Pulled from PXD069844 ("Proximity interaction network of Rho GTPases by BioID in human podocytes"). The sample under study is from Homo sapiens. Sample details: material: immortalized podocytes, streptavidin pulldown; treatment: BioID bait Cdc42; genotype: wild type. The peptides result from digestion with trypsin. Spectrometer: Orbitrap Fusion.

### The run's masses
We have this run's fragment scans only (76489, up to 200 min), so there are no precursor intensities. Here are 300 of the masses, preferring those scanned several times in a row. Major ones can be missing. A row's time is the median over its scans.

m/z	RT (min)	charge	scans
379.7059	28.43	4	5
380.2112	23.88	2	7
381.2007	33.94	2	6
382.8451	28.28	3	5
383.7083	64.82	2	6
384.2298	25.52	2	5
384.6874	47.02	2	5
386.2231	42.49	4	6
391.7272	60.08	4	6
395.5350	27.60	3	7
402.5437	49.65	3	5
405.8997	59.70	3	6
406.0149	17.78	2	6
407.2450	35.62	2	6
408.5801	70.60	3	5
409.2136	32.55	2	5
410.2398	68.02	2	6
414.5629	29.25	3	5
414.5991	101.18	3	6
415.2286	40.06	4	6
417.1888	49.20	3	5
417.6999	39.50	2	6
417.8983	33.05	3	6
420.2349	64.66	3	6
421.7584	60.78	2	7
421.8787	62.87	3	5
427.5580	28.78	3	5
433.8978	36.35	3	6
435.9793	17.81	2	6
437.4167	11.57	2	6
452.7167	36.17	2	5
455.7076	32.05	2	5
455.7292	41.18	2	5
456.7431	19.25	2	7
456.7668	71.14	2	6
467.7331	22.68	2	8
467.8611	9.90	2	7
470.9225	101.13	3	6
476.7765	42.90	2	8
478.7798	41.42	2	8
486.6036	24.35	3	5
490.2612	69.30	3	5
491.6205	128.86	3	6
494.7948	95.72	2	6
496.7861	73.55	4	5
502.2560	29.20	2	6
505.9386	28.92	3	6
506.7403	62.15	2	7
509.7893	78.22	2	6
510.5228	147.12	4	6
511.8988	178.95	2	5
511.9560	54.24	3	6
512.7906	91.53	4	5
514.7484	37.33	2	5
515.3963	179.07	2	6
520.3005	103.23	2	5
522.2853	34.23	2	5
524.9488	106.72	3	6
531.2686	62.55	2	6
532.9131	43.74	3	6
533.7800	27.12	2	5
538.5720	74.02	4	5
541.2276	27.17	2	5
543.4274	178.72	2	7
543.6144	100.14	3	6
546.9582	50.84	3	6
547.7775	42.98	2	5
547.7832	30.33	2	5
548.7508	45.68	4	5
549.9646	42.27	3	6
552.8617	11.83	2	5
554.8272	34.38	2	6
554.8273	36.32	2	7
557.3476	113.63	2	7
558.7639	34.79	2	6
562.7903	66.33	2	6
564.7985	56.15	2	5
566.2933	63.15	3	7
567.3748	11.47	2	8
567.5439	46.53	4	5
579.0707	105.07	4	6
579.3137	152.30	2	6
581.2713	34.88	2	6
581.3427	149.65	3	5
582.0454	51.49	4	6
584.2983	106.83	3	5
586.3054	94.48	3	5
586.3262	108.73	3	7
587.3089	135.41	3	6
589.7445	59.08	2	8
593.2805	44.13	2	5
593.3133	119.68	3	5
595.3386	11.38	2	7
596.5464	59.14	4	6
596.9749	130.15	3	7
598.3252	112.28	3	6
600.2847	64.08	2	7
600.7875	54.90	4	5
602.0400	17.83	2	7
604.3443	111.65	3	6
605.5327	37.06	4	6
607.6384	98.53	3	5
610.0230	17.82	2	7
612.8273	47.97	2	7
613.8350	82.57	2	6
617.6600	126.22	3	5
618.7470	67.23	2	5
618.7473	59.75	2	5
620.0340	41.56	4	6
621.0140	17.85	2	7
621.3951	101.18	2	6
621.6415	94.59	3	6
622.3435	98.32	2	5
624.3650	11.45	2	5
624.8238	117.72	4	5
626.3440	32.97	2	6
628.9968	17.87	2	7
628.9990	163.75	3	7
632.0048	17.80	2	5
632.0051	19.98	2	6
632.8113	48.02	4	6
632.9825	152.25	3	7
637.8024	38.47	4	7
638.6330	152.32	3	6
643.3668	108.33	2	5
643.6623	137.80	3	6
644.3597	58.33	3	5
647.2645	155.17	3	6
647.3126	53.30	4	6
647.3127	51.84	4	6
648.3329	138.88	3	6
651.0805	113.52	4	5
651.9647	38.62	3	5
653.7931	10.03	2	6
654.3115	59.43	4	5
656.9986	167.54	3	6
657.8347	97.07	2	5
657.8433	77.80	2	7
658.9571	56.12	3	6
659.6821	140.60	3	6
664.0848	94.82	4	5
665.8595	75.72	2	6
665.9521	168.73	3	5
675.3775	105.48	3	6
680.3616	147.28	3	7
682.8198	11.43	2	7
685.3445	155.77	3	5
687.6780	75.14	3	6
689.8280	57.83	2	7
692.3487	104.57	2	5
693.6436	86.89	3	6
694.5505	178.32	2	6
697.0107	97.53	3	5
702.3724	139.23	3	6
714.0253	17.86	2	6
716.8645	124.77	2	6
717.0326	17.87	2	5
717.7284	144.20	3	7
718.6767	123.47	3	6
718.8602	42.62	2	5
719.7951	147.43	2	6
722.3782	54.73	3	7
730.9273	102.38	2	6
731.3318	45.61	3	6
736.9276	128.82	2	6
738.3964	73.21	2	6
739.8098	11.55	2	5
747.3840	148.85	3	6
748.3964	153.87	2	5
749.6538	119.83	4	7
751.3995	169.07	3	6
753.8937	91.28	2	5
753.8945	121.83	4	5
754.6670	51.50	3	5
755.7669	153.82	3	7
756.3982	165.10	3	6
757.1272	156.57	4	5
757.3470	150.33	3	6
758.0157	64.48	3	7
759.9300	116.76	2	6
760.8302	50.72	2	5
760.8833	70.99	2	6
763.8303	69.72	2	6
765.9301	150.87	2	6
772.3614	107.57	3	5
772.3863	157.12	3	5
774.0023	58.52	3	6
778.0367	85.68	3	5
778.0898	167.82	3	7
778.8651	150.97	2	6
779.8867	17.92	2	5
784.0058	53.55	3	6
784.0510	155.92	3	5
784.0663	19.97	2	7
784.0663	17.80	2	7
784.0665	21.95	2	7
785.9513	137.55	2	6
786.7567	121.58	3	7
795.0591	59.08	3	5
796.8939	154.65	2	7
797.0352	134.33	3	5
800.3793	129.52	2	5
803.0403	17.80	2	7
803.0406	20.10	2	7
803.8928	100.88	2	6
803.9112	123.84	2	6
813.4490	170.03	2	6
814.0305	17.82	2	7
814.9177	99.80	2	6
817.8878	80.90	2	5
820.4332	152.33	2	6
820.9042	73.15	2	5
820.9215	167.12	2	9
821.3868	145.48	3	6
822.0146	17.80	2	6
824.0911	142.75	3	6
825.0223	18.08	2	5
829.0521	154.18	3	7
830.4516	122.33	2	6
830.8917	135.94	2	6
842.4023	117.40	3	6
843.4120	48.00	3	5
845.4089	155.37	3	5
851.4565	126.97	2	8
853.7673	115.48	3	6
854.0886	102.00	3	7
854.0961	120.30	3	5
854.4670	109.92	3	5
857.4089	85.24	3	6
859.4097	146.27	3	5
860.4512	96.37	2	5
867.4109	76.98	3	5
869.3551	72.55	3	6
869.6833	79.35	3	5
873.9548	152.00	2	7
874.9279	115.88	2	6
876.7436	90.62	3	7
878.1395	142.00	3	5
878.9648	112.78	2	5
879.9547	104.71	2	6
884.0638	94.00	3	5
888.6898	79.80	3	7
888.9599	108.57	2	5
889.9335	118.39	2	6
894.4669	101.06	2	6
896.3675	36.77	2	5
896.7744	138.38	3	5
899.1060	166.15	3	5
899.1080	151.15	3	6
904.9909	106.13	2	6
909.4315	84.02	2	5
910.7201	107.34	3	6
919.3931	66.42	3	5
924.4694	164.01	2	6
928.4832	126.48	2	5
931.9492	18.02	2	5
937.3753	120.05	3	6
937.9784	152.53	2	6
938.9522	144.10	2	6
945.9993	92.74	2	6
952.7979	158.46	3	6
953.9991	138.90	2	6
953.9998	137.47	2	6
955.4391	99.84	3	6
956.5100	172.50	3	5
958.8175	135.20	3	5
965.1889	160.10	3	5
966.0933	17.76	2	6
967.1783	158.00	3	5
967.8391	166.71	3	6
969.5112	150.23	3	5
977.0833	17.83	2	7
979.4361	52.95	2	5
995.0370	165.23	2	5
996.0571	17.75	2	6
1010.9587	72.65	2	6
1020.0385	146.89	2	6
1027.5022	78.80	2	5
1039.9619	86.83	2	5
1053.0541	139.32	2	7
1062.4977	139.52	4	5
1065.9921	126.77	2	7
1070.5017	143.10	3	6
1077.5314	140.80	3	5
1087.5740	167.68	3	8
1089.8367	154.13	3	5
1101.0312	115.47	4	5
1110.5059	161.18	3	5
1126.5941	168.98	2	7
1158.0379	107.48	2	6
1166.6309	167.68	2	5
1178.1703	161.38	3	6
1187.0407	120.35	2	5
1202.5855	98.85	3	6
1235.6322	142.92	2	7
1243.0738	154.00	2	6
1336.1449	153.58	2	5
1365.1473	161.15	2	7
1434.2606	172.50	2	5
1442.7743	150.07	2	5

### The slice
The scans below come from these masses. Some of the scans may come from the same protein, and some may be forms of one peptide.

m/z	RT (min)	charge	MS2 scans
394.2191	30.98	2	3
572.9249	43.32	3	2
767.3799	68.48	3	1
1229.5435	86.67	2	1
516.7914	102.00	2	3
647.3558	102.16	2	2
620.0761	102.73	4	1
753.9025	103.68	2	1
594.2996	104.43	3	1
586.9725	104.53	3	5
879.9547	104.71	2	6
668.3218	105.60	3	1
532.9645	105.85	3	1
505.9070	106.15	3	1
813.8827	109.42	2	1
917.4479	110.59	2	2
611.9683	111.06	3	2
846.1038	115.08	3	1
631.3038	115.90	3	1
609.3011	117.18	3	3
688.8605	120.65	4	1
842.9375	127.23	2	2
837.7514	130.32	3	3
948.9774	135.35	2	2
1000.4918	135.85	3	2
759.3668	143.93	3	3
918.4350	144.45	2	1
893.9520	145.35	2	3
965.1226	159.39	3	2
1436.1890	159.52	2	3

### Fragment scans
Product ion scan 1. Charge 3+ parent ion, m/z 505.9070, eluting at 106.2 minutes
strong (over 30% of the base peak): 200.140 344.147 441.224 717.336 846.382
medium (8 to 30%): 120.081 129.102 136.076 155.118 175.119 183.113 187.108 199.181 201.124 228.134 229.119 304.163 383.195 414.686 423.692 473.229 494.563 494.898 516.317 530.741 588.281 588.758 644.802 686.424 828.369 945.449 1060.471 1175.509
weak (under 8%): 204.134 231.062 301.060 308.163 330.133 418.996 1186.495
Candidates, best first:
1) NLLDDVEEFHER, probability 99%
Protein: Lysine-specific demethylase 5A (KDM5A, P29375)
Fragment annotation:
120.081 Imm-F
175.119 y1+
200.140 a2+
201.124 int. LD-CO
228.134 b2+
229.119 int. LD
231.062 int. DD
304.163 y2+
330.133 int. DDV
344.147 int. LDD
414.686 y6-H2O++
423.692 y6++
441.224 y3+
473.229 y7++
530.741 y8++
588.281 y4+
644.802 y10++
717.336 y5+
828.369 y6-H2O+
846.382 y6+
945.449 y7+
1060.471 y8+
1175.509 y9+

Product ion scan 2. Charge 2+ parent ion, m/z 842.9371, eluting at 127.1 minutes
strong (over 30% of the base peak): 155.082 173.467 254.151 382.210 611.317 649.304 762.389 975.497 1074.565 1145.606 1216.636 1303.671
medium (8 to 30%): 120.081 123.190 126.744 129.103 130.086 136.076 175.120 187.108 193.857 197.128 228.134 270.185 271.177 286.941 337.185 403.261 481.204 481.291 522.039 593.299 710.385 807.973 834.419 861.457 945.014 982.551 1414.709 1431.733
Candidates, best first:
1) PGVQSAAVNVIC(cm)ELAR, probability 99%
Protein: AP-3 complex subunit delta-1 (AP3D1, O14617)
Fragment annotation:
155.082 b2+
175.120 y1+
228.134 int. VQ
254.151 b3+
382.210 b4+
593.299 b7-H2O+
611.317 b7+
649.304 y5+
710.385 b8+
762.389 y6+
834.419 prec-NH3++
861.457 y7+
975.497 y8+
1074.565 y9+
1145.606 y10+
1216.636 y11+
1303.671 y12+
1414.709 y13-NH3+
1431.733 y13+

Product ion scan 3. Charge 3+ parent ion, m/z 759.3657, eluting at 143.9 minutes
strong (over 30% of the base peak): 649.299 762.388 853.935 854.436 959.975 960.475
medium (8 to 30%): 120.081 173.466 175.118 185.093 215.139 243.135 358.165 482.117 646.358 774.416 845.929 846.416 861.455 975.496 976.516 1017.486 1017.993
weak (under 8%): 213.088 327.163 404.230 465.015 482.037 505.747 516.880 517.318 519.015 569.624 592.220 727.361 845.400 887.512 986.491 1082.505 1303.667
Candidates, best first:
1) LEDPDPGVQSAAVNVIC(cm)ELAR + a sodium ion in place of a proton (+21.982 Da) (site open), probability 40%
Protein: AP-3 complex subunit delta-1 (AP3D1, O14617), if the peptide is right
Fragment annotation:
175.118 y1+
215.139 a2+
243.135 b2+
358.165 b3+
592.220 b5+
649.299 y5+
762.388 y6+
861.455 y7+
959.975 y18++
960.475 y18++ isotope
975.496 y8+
1017.486 y19++
1017.993 y19++ isotope
1303.667 y12+

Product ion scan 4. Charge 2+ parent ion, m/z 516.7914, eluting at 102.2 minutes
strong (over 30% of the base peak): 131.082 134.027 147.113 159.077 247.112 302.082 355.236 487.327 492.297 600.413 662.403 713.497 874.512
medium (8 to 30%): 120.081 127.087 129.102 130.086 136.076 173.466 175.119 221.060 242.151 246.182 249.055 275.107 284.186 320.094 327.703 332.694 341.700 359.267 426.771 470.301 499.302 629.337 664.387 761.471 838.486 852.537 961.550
Candidates, best first:
1) ASC(cm)ILQLVK, probability 99%
Protein: AP-3 complex subunit delta-1 (AP3D1, O14617)
Fragment annotation:
129.102 y1-H2O+
130.086 y1-NH3+
131.082 a2+
147.113 y1+
159.077 b2+
221.060 int. SC(cm)-CO
242.151 int. LQ
246.182 y2+
247.112 int. C(cm)I-CO
249.055 int. SC(cm)
275.107 int. C(cm)I
302.082 b3-H2O+
320.094 b3+
355.236 int. ILQ
359.267 y3+
470.301 y4-NH3+
487.327 y4+
600.413 y5+
713.497 y6+
874.512 y7+
961.550 y8+

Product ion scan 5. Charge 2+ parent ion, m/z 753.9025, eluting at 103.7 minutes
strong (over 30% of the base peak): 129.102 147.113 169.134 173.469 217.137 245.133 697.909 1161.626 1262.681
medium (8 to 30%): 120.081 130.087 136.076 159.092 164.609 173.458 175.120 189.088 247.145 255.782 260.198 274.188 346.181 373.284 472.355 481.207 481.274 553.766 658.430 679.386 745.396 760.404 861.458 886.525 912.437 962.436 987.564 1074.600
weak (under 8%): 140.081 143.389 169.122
Candidates, best first:
1) LMTSSTNNWVLIK, probability 99%
Protein: AP-3 complex subunit delta-1 (AP3D1, O14617)
Fragment annotation:
129.102 y1-H2O+
130.087 y1-NH3+
147.113 y1+
159.092 Imm-W
189.088 int. TS
217.137 a2+
245.133 b2+
260.198 y2+
346.181 b3+
373.284 y3+
472.355 y4+
658.430 y5+
745.396 prec-NH3++
886.525 y7+
987.564 y8+
1074.600 y9+
1161.626 y10+
1262.681 y11+

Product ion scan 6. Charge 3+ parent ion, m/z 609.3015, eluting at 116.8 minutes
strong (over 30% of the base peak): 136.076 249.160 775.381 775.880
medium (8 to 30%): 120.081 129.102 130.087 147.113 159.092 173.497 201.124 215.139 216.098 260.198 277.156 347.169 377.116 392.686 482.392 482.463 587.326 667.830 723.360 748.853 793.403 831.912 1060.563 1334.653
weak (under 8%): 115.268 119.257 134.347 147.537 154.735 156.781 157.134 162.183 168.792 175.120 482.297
Candidates, best first:
1) YISQC(cm)IDEIK(cm)QELK, probability 70%
Protein: AP-3 complex subunit delta-1 (AP3D1, O14617), if the peptide is right
Fragment annotation:
129.102 y1-H2O+
130.087 y1-NH3+
136.076 Imm-Y
147.113 y1+
201.124 int. IS
216.098 int. SQ
249.160 a2+
260.198 y2+
277.156 b2+
377.116 int. SQC(cm)
587.326 y9++
667.830 y10++
775.381 y12++
775.880 y12++ isotope
831.912 y13++
1060.563 y8+
1334.653 y10+

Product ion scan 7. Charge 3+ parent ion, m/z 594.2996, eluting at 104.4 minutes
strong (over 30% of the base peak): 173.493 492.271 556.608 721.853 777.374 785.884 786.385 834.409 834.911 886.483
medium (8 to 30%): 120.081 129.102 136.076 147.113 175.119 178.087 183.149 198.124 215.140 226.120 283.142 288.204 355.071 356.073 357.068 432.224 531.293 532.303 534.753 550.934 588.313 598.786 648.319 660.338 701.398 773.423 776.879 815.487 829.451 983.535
Candidates, best first:
1) LPQFVQSADLEVQER with a sodium ion in place of a proton (+21.982 Da) (unlocalised), probability 90%
Protein: AP-3 complex subunit delta-1 (AP3D1, O14617)
Fragment annotation:
120.081 Imm-F
175.119 y1+
183.149 a2+
432.224 y3+
531.293 y4+
534.753 y9++
556.608 y14+++
598.786 y10++
648.319 y11++
660.338 y5+
721.853 y12++
773.423 y6+
776.879 y13-H2O++
777.374 y13-NH3++
785.884 y13++
786.385 y13++ isotope
834.409 y14++
834.911 y14++ isotope

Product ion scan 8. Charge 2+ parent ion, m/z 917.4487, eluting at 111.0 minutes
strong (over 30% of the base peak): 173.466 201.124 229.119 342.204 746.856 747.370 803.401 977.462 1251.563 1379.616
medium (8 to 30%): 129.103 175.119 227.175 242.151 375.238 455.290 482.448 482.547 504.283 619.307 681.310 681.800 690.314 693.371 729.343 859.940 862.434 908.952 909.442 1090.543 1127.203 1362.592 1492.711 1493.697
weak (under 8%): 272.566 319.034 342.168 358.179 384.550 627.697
Candidates, best first:
1) DLILQC(cm)LDDKDESIR, probability 99%
Protein: AP-3 complex subunit delta-1 (AP3D1, O14617)
Fragment annotation:
175.119 y1+
201.124 a2+
227.175 int. LI
229.119 b2+
242.151 int. LQ
342.204 b3+
375.238 y3+
455.290 b4+
504.283 y4+
619.307 y5+
681.310 y11-H2O++
681.800 y11-NH3++
690.314 y11++
746.856 y12++
803.401 y13++
859.940 y14++
862.434 y7+
908.952 prec-NH3++
977.462 y8+
1090.543 y9+
1251.563 y10+
1362.592 y11-NH3+
1379.616 y11+
1492.711 y12+

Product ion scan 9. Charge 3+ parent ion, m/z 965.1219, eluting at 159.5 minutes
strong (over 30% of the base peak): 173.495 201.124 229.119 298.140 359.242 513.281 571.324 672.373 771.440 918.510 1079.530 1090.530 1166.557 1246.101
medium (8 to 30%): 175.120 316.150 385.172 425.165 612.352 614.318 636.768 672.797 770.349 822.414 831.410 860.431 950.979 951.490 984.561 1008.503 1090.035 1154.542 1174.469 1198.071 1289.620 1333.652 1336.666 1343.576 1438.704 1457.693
Candidates, best first: no peptide assigned

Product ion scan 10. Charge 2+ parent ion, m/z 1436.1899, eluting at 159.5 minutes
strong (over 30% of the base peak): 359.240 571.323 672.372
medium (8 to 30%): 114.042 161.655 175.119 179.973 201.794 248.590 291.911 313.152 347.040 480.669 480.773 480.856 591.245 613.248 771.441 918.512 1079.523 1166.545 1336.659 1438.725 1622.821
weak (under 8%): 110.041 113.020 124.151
Candidates, best first:
1) DLSSPSQYDTGVALTGLSC(cm)FVTPDLAR, probability 90%
Protein: AP-3 complex subunit delta-1 (AP3D1, O14617)
Fragment annotation:
175.119 y1+
313.152 int. PSQ
359.240 y3+
571.323 y5+
591.245 int. PSQYD
672.372 y6+
771.441 y7+
918.512 y8+
1079.523 y9+
1166.545 y10+
1336.659 y12+

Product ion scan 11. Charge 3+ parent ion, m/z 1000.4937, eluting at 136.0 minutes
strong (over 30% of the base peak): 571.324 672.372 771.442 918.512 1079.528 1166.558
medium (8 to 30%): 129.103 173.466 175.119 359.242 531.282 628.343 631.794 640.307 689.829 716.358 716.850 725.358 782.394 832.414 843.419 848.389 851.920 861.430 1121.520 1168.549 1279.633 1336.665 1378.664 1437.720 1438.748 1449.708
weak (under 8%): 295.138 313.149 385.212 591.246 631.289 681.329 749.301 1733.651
Against scan 10, the neutral mass is about 128.09 Da heavier. The peaks in common include scan 10's y3+, y5+, y6+, y7+, y8+, y9+, y10+ and y12+.
Candidates, best first:
1) KDLSSPSQYDTGVALTGLSC(cm)FVTPDLAR, probability 99%
Protein: AP-3 complex subunit delta-1 (AP3D1, O14617)
Fragment annotation:
175.119 y1+
359.242 y3+
385.212 int. LSSP
531.282 b5+
571.324 y5+
591.246 int. PSQYD
628.343 b6+
631.289 b12-H2O++
631.794 b12-H2O++ isotope
640.307 b12++
672.372 y6+
689.829 b13++
725.358 b14++
771.442 y7+
832.414 b16++
843.419 b8+
851.920 b17-H2O++
918.512 y8+
1079.528 y9+
1121.520 b10+
1166.558 y10+
1279.633 y11+
1336.665 y12+
1378.664 b13+
1437.720 y13+
1449.708 b14+

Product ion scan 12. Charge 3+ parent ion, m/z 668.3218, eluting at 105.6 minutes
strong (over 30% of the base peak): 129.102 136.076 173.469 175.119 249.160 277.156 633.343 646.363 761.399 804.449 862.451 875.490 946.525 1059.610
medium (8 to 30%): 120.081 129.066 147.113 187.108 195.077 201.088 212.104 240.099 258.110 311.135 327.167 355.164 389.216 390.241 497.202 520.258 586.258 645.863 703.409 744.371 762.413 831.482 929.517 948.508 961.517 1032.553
Candidates, best first:
1) EQAGEAEGAQAVTQLMVDR, probability 99%
Protein: AP-3 complex subunit delta-1 (AP3D1, O14617)
Fragment annotation:
175.119 y1+
240.099 b2-H2O+
258.110 b2+
311.135 b3-H2O+
389.216 y3+
497.202 b5-H2O+
520.258 y4+
633.343 y5+
744.371 y6-NH3+
761.399 y6+
862.451 y7+
961.517 y8+
1032.553 y9+

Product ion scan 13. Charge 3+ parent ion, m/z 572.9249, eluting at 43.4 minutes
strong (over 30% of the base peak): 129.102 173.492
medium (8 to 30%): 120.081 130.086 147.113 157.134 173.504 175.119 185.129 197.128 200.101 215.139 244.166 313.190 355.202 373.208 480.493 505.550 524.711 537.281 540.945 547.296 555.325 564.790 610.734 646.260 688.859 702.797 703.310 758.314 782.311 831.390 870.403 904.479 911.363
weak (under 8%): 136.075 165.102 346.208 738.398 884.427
Candidates, best first:
1) LAQLAGDHEC(cm)GSSSQR, probability 99%
Protein: Inner nuclear membrane protein Man1 (LEMD3, Q9Y2U8)
Fragment annotation:
157.134 a2+
175.119 y1+
185.129 b2+
313.190 b3+
524.711 y9++
610.734 y11++
646.260 y12++
702.797 y13++
758.314 y14-NH3++
782.311 y7+
911.363 y8+

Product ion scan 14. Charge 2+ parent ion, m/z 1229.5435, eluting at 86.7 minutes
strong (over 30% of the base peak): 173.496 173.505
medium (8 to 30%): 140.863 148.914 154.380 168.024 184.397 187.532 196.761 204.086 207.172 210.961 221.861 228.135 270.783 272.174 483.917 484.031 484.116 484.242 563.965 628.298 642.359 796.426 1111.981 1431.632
Candidates, best first:
1) NLEEAAAAEQGGGC(cm)DQVDSSPVPR, probability 60%
Protein: Inner nuclear membrane protein Man1 (LEMD3, Q9Y2U8), if the peptide is right
Fragment annotation:
228.135 b2+
272.174 y2+
628.298 b6+
642.359 y6+
1431.632 y14+

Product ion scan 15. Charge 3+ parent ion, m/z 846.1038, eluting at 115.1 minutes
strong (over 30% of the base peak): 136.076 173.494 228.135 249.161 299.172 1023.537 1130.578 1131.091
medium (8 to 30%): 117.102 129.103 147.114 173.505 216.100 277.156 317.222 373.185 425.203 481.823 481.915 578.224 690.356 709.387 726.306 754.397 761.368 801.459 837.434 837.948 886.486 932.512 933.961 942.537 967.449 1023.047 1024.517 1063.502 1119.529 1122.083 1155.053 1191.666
Candidates, best first:
1) YISQC(cm)IDEIKQELKQDNIAVK, probability 90%
Protein: AP-3 complex subunit delta-1 (AP3D1, O14617)
Fragment annotation:
129.103 y1-H2O+
136.076 Imm-Y
147.114 y1+
249.161 a2+
277.156 b2+
299.172 int. NIA
317.222 y3+
942.537 y16++
1023.047 y17++
1122.083 y19-NH3++
1130.578 y19++

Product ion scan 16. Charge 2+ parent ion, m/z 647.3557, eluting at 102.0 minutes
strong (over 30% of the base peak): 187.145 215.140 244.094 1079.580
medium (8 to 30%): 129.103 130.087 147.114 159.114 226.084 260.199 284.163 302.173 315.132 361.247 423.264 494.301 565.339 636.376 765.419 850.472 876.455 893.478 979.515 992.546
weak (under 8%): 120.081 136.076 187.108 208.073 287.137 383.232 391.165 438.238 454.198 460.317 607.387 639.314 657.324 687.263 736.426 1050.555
Candidates, best first:
1) TLSVQEAAAYLK, probability 99%
Protein: Inner nuclear membrane protein Man1 (LEMD3, Q9Y2U8)
Fragment annotation:
129.103 y1-H2O+
130.087 y1-NH3+
136.076 Imm-Y
147.114 y1+
159.114 int. SV-CO
187.108 int. SV
187.145 a2+
215.140 b2+
260.199 y2+
284.163 b3-H2O+
302.173 b3+
383.232 b4-H2O+
423.264 y3+
438.238 y8-H2O++
494.301 y4+
565.339 y5+
636.376 y6+
765.419 y7+
876.455 y8-NH3+
893.478 y8+
992.546 y9+
1079.580 y10+

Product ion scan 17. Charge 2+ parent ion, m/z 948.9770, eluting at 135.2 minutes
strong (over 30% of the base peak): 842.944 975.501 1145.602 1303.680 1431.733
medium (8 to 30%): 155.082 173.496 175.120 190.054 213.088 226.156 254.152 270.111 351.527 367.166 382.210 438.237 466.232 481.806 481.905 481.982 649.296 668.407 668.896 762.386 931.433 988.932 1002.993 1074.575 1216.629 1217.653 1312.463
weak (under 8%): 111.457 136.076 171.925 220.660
Relative to scan 2, this peptide measures about 212.08 Da heavier. Shared peaks include scan 2's y5+, y6+, y8+, y9+, y10+, y11+, y12+ and y13+. Moved by the same mass: scan 2's b2+ to 367.166 (b4+ here), b3+ to 466.232 (b5+ here).
Candidates, best first:
1) PDPGVQSAAVNVIC(cm)ELAR, probability 99%
Protein: AP-3 complex subunit delta-1 (AP3D1, O14617)
Fragment annotation:
155.082 int. PG
175.120 y1+
213.088 b2+
254.152 int. PGV
270.111 int. DPG
367.166 b4+
382.210 int. PGVQ
438.237 a5+
466.232 b5+
649.296 y5+
762.386 y6+
842.944 y16++
975.501 y8+
1074.575 y9+
1145.602 y10+
1216.629 y11+
1303.680 y12+
1431.733 y13+

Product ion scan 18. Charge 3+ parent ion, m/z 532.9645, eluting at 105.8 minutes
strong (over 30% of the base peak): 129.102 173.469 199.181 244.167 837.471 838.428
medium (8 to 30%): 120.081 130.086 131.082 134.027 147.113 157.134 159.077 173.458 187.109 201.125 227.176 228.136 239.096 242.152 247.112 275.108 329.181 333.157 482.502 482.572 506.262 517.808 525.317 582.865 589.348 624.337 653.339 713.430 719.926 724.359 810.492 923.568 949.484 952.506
Against scan 4, the neutral mass is about 564.30 Da heavier. Recurring here: scan 4's b2+ and y1+. Shifted by that mass: scan 4's y2+ to 810.492 (y6+ here), y3+ to 923.568 (y7+ here).
Candidates, best first:
1) ASC(cm)ILQLVK(cm)HIQK, probability 75%
Protein: AP-3 complex subunit delta-1 (AP3D1, O14617), if the peptide is right
Fragment annotation:
129.102 y1-H2O+
130.086 y1-NH3+
131.082 a2+
147.113 y1+
159.077 b2+
517.808 y8-NH3++
525.317 y4+
582.865 y9++
653.339 b11-NH3++
810.492 y6+
923.568 y7+

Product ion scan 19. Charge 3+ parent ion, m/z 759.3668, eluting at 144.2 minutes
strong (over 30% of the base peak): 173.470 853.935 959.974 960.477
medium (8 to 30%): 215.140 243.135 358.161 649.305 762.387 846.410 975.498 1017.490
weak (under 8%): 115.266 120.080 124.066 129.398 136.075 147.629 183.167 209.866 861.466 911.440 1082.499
Candidates, best first:
1) LEDPDPGVQSAAVNVIC(cm)ELAR with a sodium ion in place of a proton (+21.982 Da); the site is not settled, probability 40%
Protein: AP-3 complex subunit delta-1 (AP3D1, O14617), if the peptide is right
Fragment annotation:
215.140 a2+
243.135 b2+
358.161 b3+
649.305 y5+
762.387 y6+
861.466 y7+
911.440 y17++
959.974 y18++
960.477 y18++ isotope
975.498 y8+
1017.490 y19++

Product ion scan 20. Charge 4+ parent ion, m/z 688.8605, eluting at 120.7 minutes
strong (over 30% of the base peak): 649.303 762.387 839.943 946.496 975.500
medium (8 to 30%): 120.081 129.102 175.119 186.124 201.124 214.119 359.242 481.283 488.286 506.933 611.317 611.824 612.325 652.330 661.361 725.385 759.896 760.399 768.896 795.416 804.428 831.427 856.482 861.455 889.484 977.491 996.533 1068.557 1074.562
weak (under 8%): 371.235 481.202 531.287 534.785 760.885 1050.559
Compared with scan 17, this peptide measures about 855.47 Da heavier. The peaks in common include scan 17's y1+, y5+, y6+, y8+ and y9+. Moved by the same mass: that scan's b2+ to 1068.557 (b9+ here).
Candidates, best first:
1) LKEKLEDPDPGVQSAAVNVIC(cm)ELAR, probability 99%
Protein: AP-3 complex subunit delta-1 (AP3D1, O14617)
Fragment annotation:
175.119 y1+
186.124 int. VN-CO
214.119 int. VN
359.242 y3+
371.235 b3+
488.286 y4+
534.785 b9++
611.824 b11++
612.325 b11++ isotope
649.303 y5+
661.361 b12++
725.385 b13++
759.896 b14-H2O++
760.399 b14-NH3++
762.387 y6+
768.896 b14++
795.416 b15-H2O++
804.428 b15++
831.427 b16-NH3++
839.943 b16++
856.482 b7+
861.455 y7+
889.484 b17++
946.496 b18++
975.500 y8+
1050.559 b9-H2O+
1068.557 b9+
1074.562 y9+

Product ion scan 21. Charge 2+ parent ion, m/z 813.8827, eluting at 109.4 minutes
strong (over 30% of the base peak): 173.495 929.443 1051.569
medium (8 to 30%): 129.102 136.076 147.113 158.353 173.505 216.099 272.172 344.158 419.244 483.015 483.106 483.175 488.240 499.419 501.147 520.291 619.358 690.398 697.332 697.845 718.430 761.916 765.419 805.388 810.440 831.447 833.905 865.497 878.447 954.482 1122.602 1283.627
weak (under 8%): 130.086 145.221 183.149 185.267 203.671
Candidates, best first:
1) TNQC(cm)AGEFVVTFPR, probability 99%
Protein: Lysine-specific demethylase 5A (KDM5A, P29375)
Fragment annotation:
216.099 b2+
272.172 y2+
344.158 b3+
419.244 y3+
520.291 y4+
619.358 y5+
697.332 y12-H2O++
718.430 y6+
865.497 y7+
1051.569 y9+
1122.602 y10+
1283.627 y11+

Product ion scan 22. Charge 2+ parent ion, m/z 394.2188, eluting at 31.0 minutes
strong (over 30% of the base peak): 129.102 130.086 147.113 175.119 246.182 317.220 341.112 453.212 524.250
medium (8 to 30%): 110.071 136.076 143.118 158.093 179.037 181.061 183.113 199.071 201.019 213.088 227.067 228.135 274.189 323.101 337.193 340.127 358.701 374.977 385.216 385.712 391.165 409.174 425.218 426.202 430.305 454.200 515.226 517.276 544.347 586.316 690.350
Candidates, best first:
1) QDNIAVK, probability 99%
Protein: AP-3 complex subunit delta-1 (AP3D1, O14617)
Fragment annotation:
129.102 y1-H2O+
130.086 y1-NH3+
147.113 y1+
227.067 b2-NH3+
228.135 int. NI
246.182 y2+
317.220 y3+
340.127 b3-H2O+
341.112 b3-NH3+
385.216 prec-H2O++
430.305 y4+
453.212 b4-H2O+
454.200 b4-NH3+
524.250 b5-H2O+
544.347 y5+

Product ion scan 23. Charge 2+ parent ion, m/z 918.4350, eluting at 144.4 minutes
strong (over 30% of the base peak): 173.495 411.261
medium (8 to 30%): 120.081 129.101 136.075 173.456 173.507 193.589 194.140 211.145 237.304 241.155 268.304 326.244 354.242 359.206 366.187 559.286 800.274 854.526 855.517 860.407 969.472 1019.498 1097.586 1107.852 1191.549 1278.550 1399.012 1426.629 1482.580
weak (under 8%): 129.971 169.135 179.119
Candidates, best first:
1) (fo)-VLLGFSSDESDVEASPR, probability 40%
Protein: Inner nuclear membrane protein Man1 (LEMD3, Q9Y2U8), if the peptide is right
Fragment annotation:
120.081 Imm-F
241.155 b2+
326.244 a3+
354.242 b3+
359.206 y3+
411.261 b4+
559.286 y5+
860.407 y8+
1278.550 y12+

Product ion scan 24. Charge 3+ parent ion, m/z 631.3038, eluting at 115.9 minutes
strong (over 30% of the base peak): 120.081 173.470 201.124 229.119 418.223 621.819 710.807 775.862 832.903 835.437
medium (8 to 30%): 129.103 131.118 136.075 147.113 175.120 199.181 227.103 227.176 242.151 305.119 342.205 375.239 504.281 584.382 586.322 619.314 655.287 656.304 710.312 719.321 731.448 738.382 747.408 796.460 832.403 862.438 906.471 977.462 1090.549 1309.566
Candidates, best first: no peptide assigned

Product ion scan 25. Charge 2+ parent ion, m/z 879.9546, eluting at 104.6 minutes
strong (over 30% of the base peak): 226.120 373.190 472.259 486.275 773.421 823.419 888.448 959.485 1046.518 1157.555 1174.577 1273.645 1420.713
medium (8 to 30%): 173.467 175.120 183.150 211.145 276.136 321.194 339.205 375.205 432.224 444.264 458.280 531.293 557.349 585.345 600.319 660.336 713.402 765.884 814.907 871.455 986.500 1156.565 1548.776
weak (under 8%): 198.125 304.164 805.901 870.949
Against scan 7, this peptide measures about 21.98 Da lighter. Recurring here: that scan's y1+, y3+, y4+, y5+ and y6+. Shifted by that mass, divided by the ion's charge: scan 7's y14++ to 823.419.
Candidates, best first:
1) LPQFVQSADLEVQER, probability 99%
Protein: AP-3 complex subunit delta-1 (AP3D1, O14617)
Fragment annotation:
175.120 y1+
183.150 a2+
198.125 int. PQ-CO
211.145 b2+
226.120 int. PQ
276.136 int. QF
304.164 y2+
321.194 b3-H2O+
339.205 b3+
373.190 int. PQF
375.205 int. QFV
432.224 y3+
458.280 a4+
472.259 int. PQFV
486.275 b4+
531.293 y4+
557.349 a5+
585.345 b5+
600.319 int. PQFVQ
660.336 y5+
713.402 b6+
765.884 y13-H2O++
773.421 y6+
814.907 y14-NH3++
823.419 y14++
870.949 prec-H2O++
871.455 prec-H2O++ isotope
888.448 y7+
959.485 y8+
986.500 b9+
1046.518 y9+
1156.565 y10-H2O+
1157.555 y10-NH3+
1174.577 y10+
1273.645 y11+
1420.713 y12+
1548.776 y13+

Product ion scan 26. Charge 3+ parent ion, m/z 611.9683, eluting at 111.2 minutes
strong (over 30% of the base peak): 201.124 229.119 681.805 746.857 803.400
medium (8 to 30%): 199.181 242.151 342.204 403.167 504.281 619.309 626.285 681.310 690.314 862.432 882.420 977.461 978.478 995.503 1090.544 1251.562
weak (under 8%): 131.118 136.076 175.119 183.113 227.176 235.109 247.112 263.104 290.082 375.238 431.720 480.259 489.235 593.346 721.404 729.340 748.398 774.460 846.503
Same neutral mass as scan 8, in a different charge state and at about the same time. Shared peaks include that scan's y5+, y7+, y8+, y9+, y10+, y11++, y12++ and y13++.
Candidates, best first:
1) DLILQC(cm)LDDKDESIR, probability 99%
Protein: AP-3 complex subunit delta-1 (AP3D1, O14617)
Fragment annotation:
175.119 y1+
199.181 int. LI-CO
201.124 a2+
227.176 int. LI
229.119 b2+
242.151 int. LQ
290.082 int. QC(cm)
342.204 b3+
375.238 y3+
403.167 int. LQC(cm)
431.720 y7++
489.235 y8++
504.281 y4+
619.309 y5+
626.285 y10++
681.310 y11-H2O++
681.805 y11-NH3++
690.314 y11++
746.857 y12++
803.400 y13++
862.432 y7+
977.461 y8+
1090.544 y9+
1251.562 y10+

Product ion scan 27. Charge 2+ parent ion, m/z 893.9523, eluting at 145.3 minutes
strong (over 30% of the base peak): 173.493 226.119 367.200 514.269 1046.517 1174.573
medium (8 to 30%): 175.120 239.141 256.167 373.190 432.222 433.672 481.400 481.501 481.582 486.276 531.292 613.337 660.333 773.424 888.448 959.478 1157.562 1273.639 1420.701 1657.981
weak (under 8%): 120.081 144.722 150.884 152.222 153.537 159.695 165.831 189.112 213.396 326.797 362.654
Against scan 25, this peptide measures about 28.00 Da heavier. Shared peaks include scan 25's y5+, y6+, y7+, y8+, y9+, y10+, y11+ and y12+. Moved by the same mass: that scan's b2+ to 239.141, b3+ to 367.200, b4+ to 514.269, b5+ to 613.337.
Candidates, best first:
1) (fo)-LPQFVQSADLEVQER, probability 90%
Protein: AP-3 complex subunit delta-1 (AP3D1, O14617)
Fragment annotation:
120.081 Imm-F
175.120 y1+
226.119 int. PQ
239.141 b2+
367.200 b3+
373.190 int. PQF
432.222 y3+
486.276 a4+
514.269 b4+
531.292 y4+
613.337 b5+
660.333 y5+
773.424 y6+
888.448 y7+
959.478 y8+
1046.517 y9+
1157.562 y10-NH3+
1174.573 y10+
1273.639 y11+
1420.701 y12+

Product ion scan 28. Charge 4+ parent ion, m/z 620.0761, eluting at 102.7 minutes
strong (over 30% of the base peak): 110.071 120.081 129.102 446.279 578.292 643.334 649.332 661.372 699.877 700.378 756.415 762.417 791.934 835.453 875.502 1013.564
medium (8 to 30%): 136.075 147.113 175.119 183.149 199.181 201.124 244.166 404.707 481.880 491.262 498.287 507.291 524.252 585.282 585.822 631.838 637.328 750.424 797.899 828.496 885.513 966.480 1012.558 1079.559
Candidates, best first:
1) KFAVSQM(ox)SALLDSAHLLASSTQR, probability 99%
Protein: AP-3 complex subunit delta-1 (AP3D1, O14617)
Fragment annotation:
110.071 Imm-H
120.081 Imm-F
175.119 y1+
404.707 b7++
446.279 b4+
491.262 y4+
578.292 y5+
585.822 y11++
643.334 y12++
649.332 y6+
661.372 b6+
699.877 y13++
700.378 y13++ isotope
756.415 y14++
762.417 y7+
791.934 y15++
835.453 y16++
875.502 y8+
966.480 b9+
1012.558 y9+
1079.559 b10+

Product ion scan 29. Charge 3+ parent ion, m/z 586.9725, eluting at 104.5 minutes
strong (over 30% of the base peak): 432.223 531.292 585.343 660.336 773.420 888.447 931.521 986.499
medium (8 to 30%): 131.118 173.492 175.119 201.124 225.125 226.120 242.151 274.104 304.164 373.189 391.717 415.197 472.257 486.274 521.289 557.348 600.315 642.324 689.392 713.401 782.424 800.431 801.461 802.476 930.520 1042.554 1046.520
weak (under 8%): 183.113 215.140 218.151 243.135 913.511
The same neutral mass as scan 25, at another charge and at about the same time. Recurring here: scan 25's y1+, y2+, y3+, y4+, y5+, y6+, y7+ and y9+.
Candidates, best first:
1) LPQFVQSADLEVQER, probability 95%
Protein: AP-3 complex subunit delta-1 (AP3D1, O14617)
Fragment annotation:
175.119 y1+
215.140 int. LE-CO
225.125 int. LE-H2O
226.120 int. PQ
243.135 int. LE
274.104 int. SAD
304.164 y2+
373.189 int. PQF
415.197 y3-NH3+
432.223 y3+
472.257 int. PQFV
486.274 b4+
531.292 y4+
557.348 a5+
585.343 b5+
600.315 int. PQFVQ
642.324 y5-H2O+
660.336 y5+
713.401 b6+
773.420 y6+
782.424 b7-H2O+
800.431 b7+
888.447 y7+
986.499 b9+
1046.520 y9+

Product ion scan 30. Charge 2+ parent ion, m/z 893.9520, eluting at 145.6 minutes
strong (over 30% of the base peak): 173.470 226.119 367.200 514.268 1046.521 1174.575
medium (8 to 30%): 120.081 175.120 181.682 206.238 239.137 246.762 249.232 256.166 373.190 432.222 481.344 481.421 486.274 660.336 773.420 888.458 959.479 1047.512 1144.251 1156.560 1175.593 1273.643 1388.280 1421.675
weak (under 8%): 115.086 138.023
Same precursor as scan 27 and at about the same time. The peaks in common include scan 27's y1+, y3+, y5+, y6+, y8+, y9+, y10+ and y11+.
Candidates, best first:
1) (fo)-LPQFVQSADLEVQER, probability 90%
Protein: AP-3 complex subunit delta-1 (AP3D1, O14617)
Fragment annotation:
120.081 Imm-F
175.120 y1+
226.119 int. PQ
239.137 b2+
367.200 b3+
373.190 int. PQF
432.222 y3+
486.274 a4+
514.268 b4+
660.336 y5+
773.420 y6+
959.479 y8+
1046.521 y9+
1156.560 y10-H2O+
1174.575 y10+
1273.643 y11+

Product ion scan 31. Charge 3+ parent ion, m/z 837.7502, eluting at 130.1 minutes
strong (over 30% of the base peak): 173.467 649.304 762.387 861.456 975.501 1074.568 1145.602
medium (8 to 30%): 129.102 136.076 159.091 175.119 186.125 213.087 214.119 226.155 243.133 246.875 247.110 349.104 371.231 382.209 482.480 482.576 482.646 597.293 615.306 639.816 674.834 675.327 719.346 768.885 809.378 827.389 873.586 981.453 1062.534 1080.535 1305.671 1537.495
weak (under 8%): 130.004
Relative to scan 20, the neutral mass is about 241.18 Da lighter. The peaks in common include that scan's y1+, y5+, y6+, y7+, y8+ and y9+. Shifted by that mass, divided by the ion's charge: that scan's b7+ to 615.306 (b5+ here), b9+ to 827.389 (b7+ here), b16++ to 719.346 (b14++ here), b17++ to 768.885 (b15++ here).
Candidates, best first:
1) EKLEDPDPGVQSAAVNVIC(cm)ELAR, probability 99%
Protein: AP-3 complex subunit delta-1 (AP3D1, O14617)
Fragment annotation:
175.119 y1+
186.125 int. VN-CO
213.087 int. DP
214.119 int. VN
243.133 int. LE
371.231 b3+
382.209 int. PGVQ
597.293 b5-H2O+
615.306 b5+
649.304 y5+
674.834 b13-H2O++
675.327 b13-NH3++
719.346 b14++
762.387 y6+
768.885 b15++
809.378 b7-H2O+
827.389 b7+
861.456 y7+
975.501 y8+
981.453 b9+
1062.534 b10-H2O+
1074.568 y9+
1080.535 b10+
1145.602 y10+

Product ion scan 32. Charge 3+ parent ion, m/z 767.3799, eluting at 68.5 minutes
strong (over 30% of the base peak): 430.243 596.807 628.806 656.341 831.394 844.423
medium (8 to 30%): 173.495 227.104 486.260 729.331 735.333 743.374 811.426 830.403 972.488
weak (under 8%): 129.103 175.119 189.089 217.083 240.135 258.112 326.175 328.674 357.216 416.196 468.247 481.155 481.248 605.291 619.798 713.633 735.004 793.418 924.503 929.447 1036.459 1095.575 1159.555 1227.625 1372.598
Candidates, best first:
1) EKVEPEVLSTDTQTSPEPGTR, probability 99%
Protein: Lysine-specific demethylase 5A (KDM5A, P29375)
Fragment annotation:
175.119 y1+
189.089 int. ST
217.083 int. TD
227.104 int. EP
240.135 b2-H2O+
326.175 int. VEP
328.674 y6++
357.216 b3+
430.243 y4+
468.247 b4-H2O+
486.260 b4+
656.341 y6+
743.374 y7+
793.418 b7-H2O+
811.426 b7+
844.423 y8+
924.503 b8+
972.488 y9+
1095.575 b10-NH3+
1227.625 b11+

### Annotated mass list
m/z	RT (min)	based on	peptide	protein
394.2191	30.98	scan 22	QDNIAVK	AP3D1
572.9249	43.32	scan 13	LAQLAGDHEC(cm)GSSSQR	LEMD3
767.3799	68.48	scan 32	EKVEPEVLSTDTQTSPEPGTR	KDM5A
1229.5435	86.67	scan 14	NLEEAAAAEQGGGC(cm)DQVDSSPVPR (uncertain)	LEMD3, if the peptide is right
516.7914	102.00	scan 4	ASC(cm)ILQLVK	AP3D1
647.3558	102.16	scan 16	TLSVQEAAAYLK	LEMD3
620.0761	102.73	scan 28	KFAVSQM(ox)SALLDSAHLLASSTQR	AP3D1
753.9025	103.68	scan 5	LMTSSTNNWVLIK	AP3D1
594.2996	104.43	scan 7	LPQFVQSADLEVQER plus a sodium ion in place of a proton (+21.982 Da), site not determined	AP3D1
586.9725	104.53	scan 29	LPQFVQSADLEVQER	AP3D1
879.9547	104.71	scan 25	LPQFVQSADLEVQER	AP3D1
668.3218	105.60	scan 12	EQAGEAEGAQAVTQLMVDR	AP3D1
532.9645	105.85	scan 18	ASC(cm)ILQLVK(cm)HIQK (uncertain)	AP3D1, if the peptide is right
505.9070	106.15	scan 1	NLLDDVEEFHER	KDM5A
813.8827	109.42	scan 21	TNQC(cm)AGEFVVTFPR	KDM5A
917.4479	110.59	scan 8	DLILQC(cm)LDDKDESIR	AP3D1
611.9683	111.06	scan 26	DLILQC(cm)LDDKDESIR	AP3D1
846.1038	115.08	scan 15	YISQC(cm)IDEIKQELKQDNIAVK	AP3D1
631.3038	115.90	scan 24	not assigned	-
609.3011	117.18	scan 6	YISQC(cm)IDEIK(cm)QELK (uncertain)	AP3D1, if the peptide is right
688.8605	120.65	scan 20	LKEKLEDPDPGVQSAAVNVIC(cm)ELAR	AP3D1
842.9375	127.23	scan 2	PGVQSAAVNVIC(cm)ELAR	AP3D1
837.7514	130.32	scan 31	EKLEDPDPGVQSAAVNVIC(cm)ELAR	AP3D1
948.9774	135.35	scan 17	PDPGVQSAAVNVIC(cm)ELAR	AP3D1
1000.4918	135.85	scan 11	KDLSSPSQYDTGVALTGLSC(cm)FVTPDLAR	AP3D1
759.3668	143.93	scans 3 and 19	LEDPDPGVQSAAVNVIC(cm)ELAR with a sodium ion in place of a proton (+21.982 Da) (unlocalised) (only a guess)	AP3D1, if the peptide is right
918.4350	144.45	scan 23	(fo)-VLLGFSSDESDVEASPR (only a guess)	LEMD3, if the peptide is right
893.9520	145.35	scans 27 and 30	(fo)-LPQFVQSADLEVQER	AP3D1
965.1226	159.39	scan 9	not assigned	-
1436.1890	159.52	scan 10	DLSSPSQYDTGVALTGLSC(cm)FVTPDLAR	AP3D1

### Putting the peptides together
- Scans 1, 21 and 32: 3 peptides of Lysine-specific demethylase 5A (KDM5A, P29375). These scans cover residues 190-210, 555-568 and 848-859 of its 1690 residues.
- Scans 2, 4, 5, 7, 8, 10, 11, 12, 15, 17, 20, 22, 25, 26, 27, 28, 29, 30 and 31: 14 peptides of AP-3 complex subunit delta-1 (AP3D1, O14617). These scans cover residues 35-55, 118-145, 188-212, 228-240, 343-357, 453-475 and 538-580 of its 1153 residues. Scans 3, 6, 18 and 19 may belong here too.
- Scans 13 and 16: 2 peptides of Inner nuclear membrane protein Man1 (LEMD3, Q9Y2U8). These scans cover residues 538-565 of its 911 residues. Scans 14 and 23 may belong here too.